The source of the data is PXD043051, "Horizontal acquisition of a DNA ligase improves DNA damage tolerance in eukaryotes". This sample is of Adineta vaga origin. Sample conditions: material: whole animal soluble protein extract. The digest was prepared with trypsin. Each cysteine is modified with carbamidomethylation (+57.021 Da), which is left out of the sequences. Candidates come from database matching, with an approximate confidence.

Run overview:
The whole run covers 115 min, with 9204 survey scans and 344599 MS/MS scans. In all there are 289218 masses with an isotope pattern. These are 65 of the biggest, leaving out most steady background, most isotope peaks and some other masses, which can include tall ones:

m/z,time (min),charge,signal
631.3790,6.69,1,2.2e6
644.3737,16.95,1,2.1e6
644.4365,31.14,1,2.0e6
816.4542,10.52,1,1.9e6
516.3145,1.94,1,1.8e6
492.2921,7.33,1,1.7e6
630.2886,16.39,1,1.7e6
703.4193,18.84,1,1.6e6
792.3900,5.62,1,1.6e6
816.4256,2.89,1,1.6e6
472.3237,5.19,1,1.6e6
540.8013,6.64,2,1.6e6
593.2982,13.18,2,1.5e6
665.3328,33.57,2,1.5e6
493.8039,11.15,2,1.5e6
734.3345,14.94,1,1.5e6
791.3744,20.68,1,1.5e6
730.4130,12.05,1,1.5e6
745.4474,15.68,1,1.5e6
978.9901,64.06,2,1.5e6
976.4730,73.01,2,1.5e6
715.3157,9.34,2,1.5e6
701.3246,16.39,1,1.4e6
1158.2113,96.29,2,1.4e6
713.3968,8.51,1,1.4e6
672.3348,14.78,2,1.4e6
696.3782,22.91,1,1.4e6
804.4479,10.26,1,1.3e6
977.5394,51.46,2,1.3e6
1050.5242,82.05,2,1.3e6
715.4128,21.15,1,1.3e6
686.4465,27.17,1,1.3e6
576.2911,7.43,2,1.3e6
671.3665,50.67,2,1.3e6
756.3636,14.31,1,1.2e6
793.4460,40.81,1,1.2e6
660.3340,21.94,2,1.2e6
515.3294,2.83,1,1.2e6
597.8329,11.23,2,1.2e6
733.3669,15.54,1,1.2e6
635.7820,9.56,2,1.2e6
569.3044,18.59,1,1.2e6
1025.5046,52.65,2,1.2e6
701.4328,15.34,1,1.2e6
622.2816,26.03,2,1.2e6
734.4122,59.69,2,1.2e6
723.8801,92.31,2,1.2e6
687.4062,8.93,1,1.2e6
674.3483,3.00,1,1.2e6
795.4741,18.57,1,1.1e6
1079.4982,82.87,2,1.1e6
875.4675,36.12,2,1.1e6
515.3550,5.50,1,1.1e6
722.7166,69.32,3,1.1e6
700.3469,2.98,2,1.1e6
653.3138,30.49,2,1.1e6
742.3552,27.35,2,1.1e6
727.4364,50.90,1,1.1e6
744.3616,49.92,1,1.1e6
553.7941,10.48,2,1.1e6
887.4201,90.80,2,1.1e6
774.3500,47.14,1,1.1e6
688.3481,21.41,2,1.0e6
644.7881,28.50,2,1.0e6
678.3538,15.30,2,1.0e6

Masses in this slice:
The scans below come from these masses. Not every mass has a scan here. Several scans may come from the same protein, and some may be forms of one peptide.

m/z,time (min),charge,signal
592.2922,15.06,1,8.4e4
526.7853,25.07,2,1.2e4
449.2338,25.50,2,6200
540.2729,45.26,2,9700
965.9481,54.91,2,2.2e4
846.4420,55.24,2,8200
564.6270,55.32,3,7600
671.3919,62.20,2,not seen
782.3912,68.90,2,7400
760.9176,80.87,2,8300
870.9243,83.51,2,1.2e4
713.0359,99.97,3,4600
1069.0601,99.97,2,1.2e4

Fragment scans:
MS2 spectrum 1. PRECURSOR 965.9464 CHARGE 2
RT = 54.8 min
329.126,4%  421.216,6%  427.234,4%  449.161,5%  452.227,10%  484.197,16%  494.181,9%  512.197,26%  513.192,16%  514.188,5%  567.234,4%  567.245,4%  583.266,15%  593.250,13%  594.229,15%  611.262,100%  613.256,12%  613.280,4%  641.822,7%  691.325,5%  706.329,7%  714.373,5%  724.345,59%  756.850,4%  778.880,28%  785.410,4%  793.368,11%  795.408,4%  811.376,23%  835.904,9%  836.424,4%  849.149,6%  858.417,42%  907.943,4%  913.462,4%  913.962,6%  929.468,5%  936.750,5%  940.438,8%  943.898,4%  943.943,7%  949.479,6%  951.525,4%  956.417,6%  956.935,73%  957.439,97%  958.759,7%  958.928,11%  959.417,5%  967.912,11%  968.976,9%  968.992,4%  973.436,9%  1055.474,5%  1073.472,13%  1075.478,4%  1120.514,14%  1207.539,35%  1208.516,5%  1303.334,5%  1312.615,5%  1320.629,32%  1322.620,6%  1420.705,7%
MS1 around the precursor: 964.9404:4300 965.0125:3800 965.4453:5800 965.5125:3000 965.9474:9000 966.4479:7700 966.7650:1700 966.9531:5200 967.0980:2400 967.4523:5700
Fragment ions: 452.227 y_3; 484.197 a_4; 494.181 b_4-H2O; 512.197 b_4; 583.266 a_5; 593.250 b_5-H2O; 594.229 b_5-NH3; 611.262 b_5; 706.329 b_6-H2O; 724.345 b_6; 778.880 y_13++; 793.368 b_7-H2O; 811.376 b_7; 835.904 y_14++; 858.417 y_7; 940.438 b_8-H2O; 956.417 y_8-NH3; 956.935 prec-H2O++; 957.439 prec-NH3++; 973.436 y_8; 1055.474 b_9-H2O; 1073.472 b_9; 1120.514 y_9; 1207.539 y_10; 1320.629 y_11
Shortlist:
* EMNHVISFDGSYVNYR (99%)

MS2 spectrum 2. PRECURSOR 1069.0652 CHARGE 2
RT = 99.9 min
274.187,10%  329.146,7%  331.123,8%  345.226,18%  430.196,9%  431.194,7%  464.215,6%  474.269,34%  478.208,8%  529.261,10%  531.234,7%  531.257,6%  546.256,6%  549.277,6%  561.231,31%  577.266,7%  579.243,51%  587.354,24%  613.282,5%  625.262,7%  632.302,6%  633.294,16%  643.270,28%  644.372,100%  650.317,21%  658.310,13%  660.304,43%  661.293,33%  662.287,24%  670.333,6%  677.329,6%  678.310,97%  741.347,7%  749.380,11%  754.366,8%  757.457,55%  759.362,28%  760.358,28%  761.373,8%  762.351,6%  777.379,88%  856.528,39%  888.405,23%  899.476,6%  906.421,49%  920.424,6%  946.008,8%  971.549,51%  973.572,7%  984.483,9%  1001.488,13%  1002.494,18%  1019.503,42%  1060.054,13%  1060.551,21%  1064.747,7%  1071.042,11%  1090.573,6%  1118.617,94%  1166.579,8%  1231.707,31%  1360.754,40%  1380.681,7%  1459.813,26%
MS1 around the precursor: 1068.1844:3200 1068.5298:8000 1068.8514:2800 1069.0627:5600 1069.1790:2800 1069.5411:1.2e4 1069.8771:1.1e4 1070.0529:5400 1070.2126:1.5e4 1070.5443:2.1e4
Fragment ions: 274.187 y_2; 329.146 int. NDV; 331.123 int. TND; 345.226 y_3; 430.196 int. TNDV; 464.215 b_4; 474.269 y_4; 561.231 b_5-H2O; 579.243 b_5; 587.354 y_5; 644.372 y_6; 650.317 a_6; 660.304 b_6-H2O; 661.293 b_6-NH3; 678.310 b_6; 749.380 a_7; 757.457 y_7; 759.362 b_7-H2O; 760.358 b_7-NH3; 777.379 b_7; 856.528 y_8; 888.405 b_8-H2O; 906.421 b_8; 971.549 y_9; 1001.488 b_9-H2O; 1002.494 b_9-NH3; 1019.503 b_9; 1060.054 prec-H2O++; 1060.551 prec-NH3++; 1118.617 y_10; 1166.579 b_10; 1231.707 y_11; 1360.754 y_12; 1380.681 b_12; 1459.813 y_13
Shortlist:
* TFTNDVVEIFDVLGIEAVR (99%)

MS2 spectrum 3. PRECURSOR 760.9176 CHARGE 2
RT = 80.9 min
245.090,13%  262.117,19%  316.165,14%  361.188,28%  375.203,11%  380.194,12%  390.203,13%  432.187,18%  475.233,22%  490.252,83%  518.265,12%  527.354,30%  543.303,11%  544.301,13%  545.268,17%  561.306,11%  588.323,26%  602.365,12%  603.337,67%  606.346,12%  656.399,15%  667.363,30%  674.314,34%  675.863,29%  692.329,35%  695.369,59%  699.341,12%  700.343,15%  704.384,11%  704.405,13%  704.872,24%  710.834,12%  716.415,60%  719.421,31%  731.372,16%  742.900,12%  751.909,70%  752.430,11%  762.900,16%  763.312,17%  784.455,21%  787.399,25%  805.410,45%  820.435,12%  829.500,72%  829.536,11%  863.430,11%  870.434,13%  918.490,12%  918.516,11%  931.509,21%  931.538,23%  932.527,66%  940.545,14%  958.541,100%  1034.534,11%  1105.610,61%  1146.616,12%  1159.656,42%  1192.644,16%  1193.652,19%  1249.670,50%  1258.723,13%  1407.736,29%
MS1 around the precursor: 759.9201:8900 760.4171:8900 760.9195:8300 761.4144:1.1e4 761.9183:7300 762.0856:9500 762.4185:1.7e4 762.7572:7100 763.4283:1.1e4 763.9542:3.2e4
Fragment ions: 390.203 int. FEL; 490.252 y_4; 544.301 y_9-H2O++; 545.268 b_6-H2O; 588.323 y_10-NH3++; 603.337 y_5; 674.314 b_7-H2O; 675.863 y_12++; 692.329 b_7; 695.369 y_13-H2O++; 704.384 y_13++; 716.415 y_6; 751.909 prec-H2O++; 787.399 b_8-H2O; 805.410 b_8; 829.500 y_7; 918.490 b_9; 940.545 y_8-H2O; 958.541 y_8; 1105.610 y_9; 1146.616 b_11; 1192.644 y_10; 1193.652 y_10 M+1; 1249.670 y_11; 1407.736 y_13
Shortlist:
* IGTGSFELLLDVEK (99%)
Further peaks fit a co-eluting peptide: FNVNIFQEPLLGK (2+), giving 262.117 b_2; 361.188 b_3; 475.233 b_4; 527.354 y_5; 656.399 y_6; 784.455 y_7

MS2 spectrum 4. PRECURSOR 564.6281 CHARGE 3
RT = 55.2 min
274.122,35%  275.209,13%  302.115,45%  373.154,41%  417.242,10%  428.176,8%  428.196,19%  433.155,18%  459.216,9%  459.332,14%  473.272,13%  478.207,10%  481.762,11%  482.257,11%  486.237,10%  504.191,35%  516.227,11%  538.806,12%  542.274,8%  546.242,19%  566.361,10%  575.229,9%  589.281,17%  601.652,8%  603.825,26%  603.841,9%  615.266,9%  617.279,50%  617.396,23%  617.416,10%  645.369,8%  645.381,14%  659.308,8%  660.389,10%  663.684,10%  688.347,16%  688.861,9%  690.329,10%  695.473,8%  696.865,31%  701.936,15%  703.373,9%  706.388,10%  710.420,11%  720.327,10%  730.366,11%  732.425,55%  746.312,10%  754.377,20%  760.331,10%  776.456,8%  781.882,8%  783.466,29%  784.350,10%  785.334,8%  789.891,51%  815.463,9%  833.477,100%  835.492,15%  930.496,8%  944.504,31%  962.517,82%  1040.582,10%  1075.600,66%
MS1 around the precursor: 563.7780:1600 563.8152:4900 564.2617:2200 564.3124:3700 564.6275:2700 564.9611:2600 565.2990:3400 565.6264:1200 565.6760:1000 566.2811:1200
Fragment ions: 274.122 int. DW-CO; 275.209 y_2; 302.115 int. DW; 373.154 int. ADW; 417.242 y_8++; 433.155 int. DWM; 459.332 y_4; 481.762 y_9++; 486.237 b_4; 504.191 int. ADWM; 546.242 int. DWML; 589.281 a_5; 603.825 y_11++; 617.279 b_5; 617.396 y_6; 688.347 y_12-NH3++; 696.865 y_12++; 730.366 b_6; 732.425 y_7; 754.377 y_13++; 789.891 y_14++; 815.463 y_8-H2O; 833.477 y_8; 944.504 y_9-H2O; 962.517 y_9; 1075.600 y_10
Shortlist:
* IADWMLETDGTALKK (99%)

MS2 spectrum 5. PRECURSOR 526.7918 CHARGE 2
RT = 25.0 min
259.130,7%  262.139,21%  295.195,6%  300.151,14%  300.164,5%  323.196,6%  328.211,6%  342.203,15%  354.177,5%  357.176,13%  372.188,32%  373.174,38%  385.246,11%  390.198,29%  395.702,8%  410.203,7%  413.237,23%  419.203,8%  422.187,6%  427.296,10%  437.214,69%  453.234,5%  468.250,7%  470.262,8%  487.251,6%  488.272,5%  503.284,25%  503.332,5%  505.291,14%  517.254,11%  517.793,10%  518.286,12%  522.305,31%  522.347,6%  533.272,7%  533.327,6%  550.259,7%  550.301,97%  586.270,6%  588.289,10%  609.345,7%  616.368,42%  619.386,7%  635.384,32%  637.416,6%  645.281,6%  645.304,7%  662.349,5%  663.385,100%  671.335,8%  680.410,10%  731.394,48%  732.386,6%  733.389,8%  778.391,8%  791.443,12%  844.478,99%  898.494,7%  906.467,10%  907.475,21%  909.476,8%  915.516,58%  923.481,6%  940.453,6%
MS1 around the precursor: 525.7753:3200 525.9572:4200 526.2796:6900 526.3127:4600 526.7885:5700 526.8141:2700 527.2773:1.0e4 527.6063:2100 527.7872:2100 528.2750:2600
Fragment ions: 262.139 y_2; 342.203 int. IDL; 357.176 int. IQD; 372.188 y_3-H2O; 373.174 y_3-NH3; 390.198 y_3; 413.237 int. AIDL; 419.203 b_4-H2O; 437.214 b_4; 470.262 int. DLIQ; 503.284 y_4; 522.305 a_5; 550.301 b_5; 616.368 y_5; 635.384 a_6; 663.385 b_6; 731.394 y_6; 791.443 b_7; 844.478 y_7; 898.494 y_8-NH3; 906.467 b_8; 915.516 y_8
Shortlist:
* HAIDLIQDK (99%)

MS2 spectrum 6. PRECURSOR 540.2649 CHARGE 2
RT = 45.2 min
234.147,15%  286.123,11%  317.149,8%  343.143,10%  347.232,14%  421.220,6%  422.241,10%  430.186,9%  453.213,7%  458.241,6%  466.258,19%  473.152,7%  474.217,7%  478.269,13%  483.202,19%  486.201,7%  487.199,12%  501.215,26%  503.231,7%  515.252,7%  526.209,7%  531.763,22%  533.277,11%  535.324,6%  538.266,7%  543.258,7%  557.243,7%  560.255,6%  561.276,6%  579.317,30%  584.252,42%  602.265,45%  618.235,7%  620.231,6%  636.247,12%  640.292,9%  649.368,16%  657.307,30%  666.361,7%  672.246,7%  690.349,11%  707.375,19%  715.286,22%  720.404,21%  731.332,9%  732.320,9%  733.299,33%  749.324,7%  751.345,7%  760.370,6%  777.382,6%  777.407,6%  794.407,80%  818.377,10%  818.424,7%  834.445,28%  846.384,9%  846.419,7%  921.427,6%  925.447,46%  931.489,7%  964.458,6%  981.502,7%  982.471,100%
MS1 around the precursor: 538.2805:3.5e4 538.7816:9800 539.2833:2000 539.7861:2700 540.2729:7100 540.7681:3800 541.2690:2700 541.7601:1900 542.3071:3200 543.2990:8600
Fragment ions: 286.123 b_3; 478.269 y_4; 483.202 b_5-H2O; 501.215 b_5; 579.317 y_5; 584.252 b_6-H2O; 602.265 b_6; 690.349 y_6-NH3; 707.375 y_6; 777.382 y_7-NH3; 794.407 y_7; 925.447 y_8; 964.458 y_9-H2O; 982.471 y_9
Shortlist:
* PGMSQTM(ox)IAK (99%)

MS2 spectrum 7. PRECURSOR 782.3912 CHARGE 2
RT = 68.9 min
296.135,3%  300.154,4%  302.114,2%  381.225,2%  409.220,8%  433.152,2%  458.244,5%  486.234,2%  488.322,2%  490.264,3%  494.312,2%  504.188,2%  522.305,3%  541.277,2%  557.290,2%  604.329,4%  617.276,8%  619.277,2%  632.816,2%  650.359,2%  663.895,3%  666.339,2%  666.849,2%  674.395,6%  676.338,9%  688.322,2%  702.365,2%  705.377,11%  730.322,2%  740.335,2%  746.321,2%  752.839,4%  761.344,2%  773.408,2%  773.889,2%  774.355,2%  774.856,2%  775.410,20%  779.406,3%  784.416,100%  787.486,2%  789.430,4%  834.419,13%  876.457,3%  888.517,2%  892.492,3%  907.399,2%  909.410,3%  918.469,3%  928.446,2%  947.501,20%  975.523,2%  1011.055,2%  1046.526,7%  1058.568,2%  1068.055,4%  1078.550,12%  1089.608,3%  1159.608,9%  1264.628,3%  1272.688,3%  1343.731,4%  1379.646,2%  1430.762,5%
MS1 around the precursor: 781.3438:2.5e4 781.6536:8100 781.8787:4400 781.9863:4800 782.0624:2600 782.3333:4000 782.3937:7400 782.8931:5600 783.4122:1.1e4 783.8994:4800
Relative to scan 4, this peptide measures about 128.09 Da lighter. The peaks in common include that scan's b_4 and b_5. Shifted by that mass, divided by the ion's charge: scan 4's y_7 to 604.329 (y_6 here), y_8 to 705.377 (y_7 here), y_9 to 834.419 (y_8 here), y_10 to 947.501 (y_9 here), y_12++ to 632.816 (y_11++ here).
Fragment ions: 300.154 b_3; 433.152 int. DWM; 486.234 b_4; 504.188 int. ADWM; 604.329 y_6; 617.276 b_5; 632.816 y_11++; 705.377 y_7; 834.419 y_8; 947.501 y_9; 1078.550 y_10; 1264.628 y_11; 1379.646 y_12
Shortlist:
* IADWMLETDGTALK (99%)

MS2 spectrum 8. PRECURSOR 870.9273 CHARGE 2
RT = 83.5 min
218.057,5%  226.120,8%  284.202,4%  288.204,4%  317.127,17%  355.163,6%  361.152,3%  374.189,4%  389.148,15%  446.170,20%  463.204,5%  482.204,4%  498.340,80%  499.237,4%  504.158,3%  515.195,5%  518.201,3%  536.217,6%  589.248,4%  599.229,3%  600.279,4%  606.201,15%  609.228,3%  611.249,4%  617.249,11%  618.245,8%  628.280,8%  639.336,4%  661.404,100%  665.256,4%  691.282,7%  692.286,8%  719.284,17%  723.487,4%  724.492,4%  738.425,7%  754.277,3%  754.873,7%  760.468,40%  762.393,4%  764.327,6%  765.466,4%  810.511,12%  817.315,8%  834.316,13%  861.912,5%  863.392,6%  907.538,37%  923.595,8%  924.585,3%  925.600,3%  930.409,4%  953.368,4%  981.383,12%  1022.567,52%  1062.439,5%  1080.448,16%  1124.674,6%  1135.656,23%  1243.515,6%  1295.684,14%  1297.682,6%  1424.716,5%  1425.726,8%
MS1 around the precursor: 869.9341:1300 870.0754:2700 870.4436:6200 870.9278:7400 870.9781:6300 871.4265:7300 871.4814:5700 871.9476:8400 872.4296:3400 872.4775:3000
Fragment ions: 218.057 b_2; 288.204 y_2; 317.127 b_3; 389.148 int. CVE; 446.170 b_4; 498.340 y_4; 536.217 int. CLDF; 606.201 b_5; 639.336 y_10-H2O++; 661.404 y_5; 719.284 b_6; 760.468 y_6; 762.393 y_12++; 834.316 b_7; 861.912 prec-H2O++; 907.538 y_7; 981.383 b_8; 1022.567 y_8; 1062.439 b_9-H2O; 1080.448 b_9; 1135.656 y_9; 1243.515 b_10; 1295.684 y_10; 1424.716 y_11; 1425.726 y_11 M+1
Shortlist:
* GCVECLDFVYPILR (99%)

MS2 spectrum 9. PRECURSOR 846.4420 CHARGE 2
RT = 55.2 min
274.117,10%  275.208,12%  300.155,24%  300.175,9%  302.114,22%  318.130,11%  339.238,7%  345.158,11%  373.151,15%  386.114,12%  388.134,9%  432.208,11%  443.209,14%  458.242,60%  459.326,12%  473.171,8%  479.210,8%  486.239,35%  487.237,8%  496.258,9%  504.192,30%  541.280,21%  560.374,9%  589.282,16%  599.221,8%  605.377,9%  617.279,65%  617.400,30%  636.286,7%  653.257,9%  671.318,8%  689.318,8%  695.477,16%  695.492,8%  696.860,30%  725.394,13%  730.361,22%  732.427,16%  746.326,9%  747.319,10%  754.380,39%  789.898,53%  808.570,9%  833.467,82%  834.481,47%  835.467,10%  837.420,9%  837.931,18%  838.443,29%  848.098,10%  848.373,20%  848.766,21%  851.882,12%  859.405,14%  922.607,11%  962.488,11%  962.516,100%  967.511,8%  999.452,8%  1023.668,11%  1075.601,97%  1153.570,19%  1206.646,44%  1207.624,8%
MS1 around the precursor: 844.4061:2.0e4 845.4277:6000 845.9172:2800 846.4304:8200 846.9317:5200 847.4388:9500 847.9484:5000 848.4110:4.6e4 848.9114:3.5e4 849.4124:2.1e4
Same neutral mass as scan 4, in a different charge state and at about the same time. The peaks in common include scan 4's y_6, y_7, y_8, y_9, y_10, y_12++, y_13++ and y_14++.
Fragment ions: 274.117 int. DW-CO; 275.208 y_2; 300.155 b_3; 302.114 int. DW; 318.130 int. WM; 373.151 int. ADW; 458.242 a_4; 459.326 y_4; 486.239 b_4; 504.192 int. ADWM; 560.374 y_5; 589.282 a_5; 617.279 b_5; 617.400 y_6; 696.860 y_12++; 730.361 b_6; 732.427 y_7; 754.380 y_13++; 789.898 y_14++; 833.467 y_8; 837.931 prec-NH3++; 859.405 b_7; 962.516 y_9; 1075.601 y_10; 1206.646 y_11
Shortlist:
* IADWMLETDGTALKK (99%)

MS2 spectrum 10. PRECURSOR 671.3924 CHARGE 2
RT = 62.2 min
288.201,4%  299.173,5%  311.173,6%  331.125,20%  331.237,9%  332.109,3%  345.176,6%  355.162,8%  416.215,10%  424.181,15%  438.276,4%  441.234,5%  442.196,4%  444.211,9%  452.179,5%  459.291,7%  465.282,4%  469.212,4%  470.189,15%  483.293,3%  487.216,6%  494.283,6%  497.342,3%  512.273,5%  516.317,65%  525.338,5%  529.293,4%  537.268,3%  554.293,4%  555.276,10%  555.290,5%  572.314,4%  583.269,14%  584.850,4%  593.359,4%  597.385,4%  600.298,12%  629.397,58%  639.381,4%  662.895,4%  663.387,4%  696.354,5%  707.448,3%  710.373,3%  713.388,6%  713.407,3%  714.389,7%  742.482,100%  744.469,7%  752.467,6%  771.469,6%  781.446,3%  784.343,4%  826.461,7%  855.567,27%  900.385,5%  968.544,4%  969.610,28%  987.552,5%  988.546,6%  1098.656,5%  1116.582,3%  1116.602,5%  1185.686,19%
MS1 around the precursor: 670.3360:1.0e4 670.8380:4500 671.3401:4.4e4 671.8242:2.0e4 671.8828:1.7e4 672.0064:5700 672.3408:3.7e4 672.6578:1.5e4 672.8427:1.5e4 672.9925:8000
Fragment ions: 299.173 int. LGQ; 331.125 int. SEN; 331.237 y_3; 355.162 b_4-H2O; 444.211 int. SENI; 459.291 y_4; 470.189 b_5-NH3; 487.216 b_5; 516.317 y_5; 583.269 b_6-NH3; 600.298 b_6; 629.397 y_6; 696.354 b_7-NH3; 713.388 b_7; 742.482 y_7; 826.461 b_8; 855.567 y_8; 969.610 y_9; 1098.656 y_10; 1185.686 y_11
Shortlist:
* GVSENILLGQLAK (99%)

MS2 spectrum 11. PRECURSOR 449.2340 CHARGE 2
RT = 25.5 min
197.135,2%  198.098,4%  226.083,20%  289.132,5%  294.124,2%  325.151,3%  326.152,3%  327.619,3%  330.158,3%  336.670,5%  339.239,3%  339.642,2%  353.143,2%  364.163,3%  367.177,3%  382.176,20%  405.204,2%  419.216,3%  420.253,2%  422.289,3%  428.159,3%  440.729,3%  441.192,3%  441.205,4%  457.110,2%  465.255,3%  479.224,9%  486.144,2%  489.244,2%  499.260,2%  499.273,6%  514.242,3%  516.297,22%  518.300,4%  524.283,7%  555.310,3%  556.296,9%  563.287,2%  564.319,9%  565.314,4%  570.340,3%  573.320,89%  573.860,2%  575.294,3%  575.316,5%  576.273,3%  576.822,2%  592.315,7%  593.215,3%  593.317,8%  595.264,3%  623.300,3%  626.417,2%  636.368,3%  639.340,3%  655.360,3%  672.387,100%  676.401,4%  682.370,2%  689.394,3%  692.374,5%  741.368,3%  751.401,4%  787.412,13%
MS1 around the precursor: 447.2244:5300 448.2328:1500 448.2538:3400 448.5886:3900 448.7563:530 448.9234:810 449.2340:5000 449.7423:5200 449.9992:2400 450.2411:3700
Fragment ions: 226.083 b_2; 289.132 y_2-NH3; 325.151 b_3; 364.163 b_4-H2O; 382.176 b_4; 440.729 prec-NH3++; 479.224 b_5; 499.273 y_4-NH3; 516.297 y_4; 556.296 y_5-NH3; 564.319 a_6; 573.320 y_5; 592.315 b_6; 655.360 y_6-NH3; 672.387 y_6; 751.401 y_7-H2O
Shortlist:
* QD(-h2o)VGPIMR (65%)
* none of these (35%)

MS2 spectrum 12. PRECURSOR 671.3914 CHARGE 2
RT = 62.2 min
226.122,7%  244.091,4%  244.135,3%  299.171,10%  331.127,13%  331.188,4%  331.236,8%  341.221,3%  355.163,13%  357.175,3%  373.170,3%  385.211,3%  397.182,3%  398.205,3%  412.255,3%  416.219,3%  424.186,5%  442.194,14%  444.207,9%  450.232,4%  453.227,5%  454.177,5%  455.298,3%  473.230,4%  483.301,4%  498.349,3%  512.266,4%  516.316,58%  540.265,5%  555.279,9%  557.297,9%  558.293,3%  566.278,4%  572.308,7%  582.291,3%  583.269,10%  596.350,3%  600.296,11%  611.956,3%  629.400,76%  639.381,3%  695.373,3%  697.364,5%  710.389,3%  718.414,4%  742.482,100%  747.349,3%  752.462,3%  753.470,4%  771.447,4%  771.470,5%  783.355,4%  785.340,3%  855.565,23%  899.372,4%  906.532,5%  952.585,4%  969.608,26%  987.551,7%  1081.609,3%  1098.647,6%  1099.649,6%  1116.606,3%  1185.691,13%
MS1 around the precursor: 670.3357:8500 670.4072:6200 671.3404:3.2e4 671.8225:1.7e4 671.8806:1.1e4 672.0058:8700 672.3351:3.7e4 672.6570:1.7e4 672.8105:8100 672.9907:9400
Same precursor as scan 10 and at about the same time. Recurring here: that scan's y_3, y_5, y_6, y_7, y_8, y_9, y_10 and y_11.
Fragment ions: 226.122 b_3-H2O; 244.091 int. EN; 299.171 int. LGQ; 331.127 int. SEN; 331.236 y_3; 355.163 b_4-H2O; 357.175 int. ENI; 373.170 b_4; 412.255 int. LLGQ; 444.207 int. SENI; 516.316 y_5; 582.291 b_6-H2O; 583.269 b_6-NH3; 600.296 b_6; 629.400 y_6; 695.373 b_7-H2O; 742.482 y_7; 855.565 y_8; 952.585 y_9-NH3; 969.608 y_9; 1081.609 y_10-NH3; 1098.647 y_10; 1099.649 y_10 M+1; 1185.691 y_11
Shortlist:
* GVSENILLGQLAK (99%)

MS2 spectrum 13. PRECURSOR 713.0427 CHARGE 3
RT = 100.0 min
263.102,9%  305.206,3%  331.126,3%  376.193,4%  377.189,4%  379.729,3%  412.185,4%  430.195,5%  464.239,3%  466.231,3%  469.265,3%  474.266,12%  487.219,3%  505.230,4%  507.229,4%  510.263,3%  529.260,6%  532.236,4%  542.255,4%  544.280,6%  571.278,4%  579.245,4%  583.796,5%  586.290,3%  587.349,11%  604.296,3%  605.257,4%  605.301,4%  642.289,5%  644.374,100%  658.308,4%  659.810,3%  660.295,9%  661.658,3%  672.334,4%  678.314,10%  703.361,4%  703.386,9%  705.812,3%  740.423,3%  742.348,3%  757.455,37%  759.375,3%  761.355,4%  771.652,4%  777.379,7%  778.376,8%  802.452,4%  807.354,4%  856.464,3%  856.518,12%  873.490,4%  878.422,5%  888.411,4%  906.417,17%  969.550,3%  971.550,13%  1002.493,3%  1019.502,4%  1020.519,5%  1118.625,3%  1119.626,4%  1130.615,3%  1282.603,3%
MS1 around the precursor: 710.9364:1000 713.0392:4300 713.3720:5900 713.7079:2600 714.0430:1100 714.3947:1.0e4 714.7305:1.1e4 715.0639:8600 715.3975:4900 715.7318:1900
Same neutral mass as scan 2, in a different charge state and at about the same time. The peaks in common include scan 2's b_9, y_4, y_5, y_6, y_7, y_8, y_9 and y_10.
Fragment ions: 263.102 int. FD; 331.126 int. TND; 430.195 int. TNDV; 474.266 y_4; 505.230 int. EIFD; 579.245 b_5; 587.349 y_5; 644.374 y_6; 660.295 b_6-H2O; 678.314 b_6; 740.423 y_7-NH3; 757.455 y_7; 759.375 b_7-H2O; 777.379 b_7; 856.518 y_8; 878.422 a_8; 888.411 b_8-H2O; 906.417 b_8; 971.550 y_9; 1002.493 b_9-NH3; 1019.502 b_9; 1118.625 y_10; 1119.626 y_10 M+1
Shortlist:
* TFTNDVVEIFDVLGIEAVR (99%)

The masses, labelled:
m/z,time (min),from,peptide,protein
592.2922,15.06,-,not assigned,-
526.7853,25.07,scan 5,HAIDLIQDK,MoaB/Mog domain-containing protein (A0A814RYF2)
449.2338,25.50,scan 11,QD(-h2o)VGPIMR (uncertain),"DNA-directed RNA polymerase subunit (A0A815QXZ0), if the peptide is right"
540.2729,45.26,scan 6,PGMSQTM(ox)IAK,MoaB/Mog domain-containing protein (A0A814RYF2)
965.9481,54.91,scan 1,EMNHVISFDGSYVNYR,DNA-directed RNA polymerase subunit (A0A815QXZ0)
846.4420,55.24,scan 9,IADWMLETDGTALKK,DNA-directed RNA polymerase subunit (A0A815QXZ0)
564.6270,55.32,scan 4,IADWMLETDGTALKK,DNA-directed RNA polymerase subunit (A0A815QXZ0)
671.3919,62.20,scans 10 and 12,GVSENILLGQLAK,DNA-directed RNA polymerase subunit (A0A815QXZ0)
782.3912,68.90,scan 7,IADWMLETDGTALK,DNA-directed RNA polymerase subunit (A0A815QXZ0)
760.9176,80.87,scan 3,IGTGSFELLLDVEK,DNA-directed RNA polymerase subunit (A0A815QXZ0)
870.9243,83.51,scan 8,GCVECLDFVYPILR,MoaB/Mog domain-containing protein (A0A814RYF2)
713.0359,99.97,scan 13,TFTNDVVEIFDVLGIEAVR,DNA-directed RNA polymerase subunit (A0A815QXZ0)
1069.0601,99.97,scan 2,TFTNDVVEIFDVLGIEAVR,DNA-directed RNA polymerase subunit (A0A815QXZ0)

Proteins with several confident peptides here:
- Scans 1, 2, 3, 4, 7, 9, 10, 12 and 13: 6 peptides of DNA-directed RNA polymerase subunit (EDS130_LOCUS40686, A0A815QXZ0, Adineta ricciae). These scans cover residues 1953-1967, 1979-1997, 2003-2018 and 2075-2101 of its 2576 residues. Scan 11 may belong here too.
- Scans 5, 6 and 8: 3 peptides of MoaB/Mog domain-containing protein (XAT740_LOCUS20371, A0A814RYF2, Adineta ricciae). These scans cover residues 791-800 and 832-854 of its 1397 residues.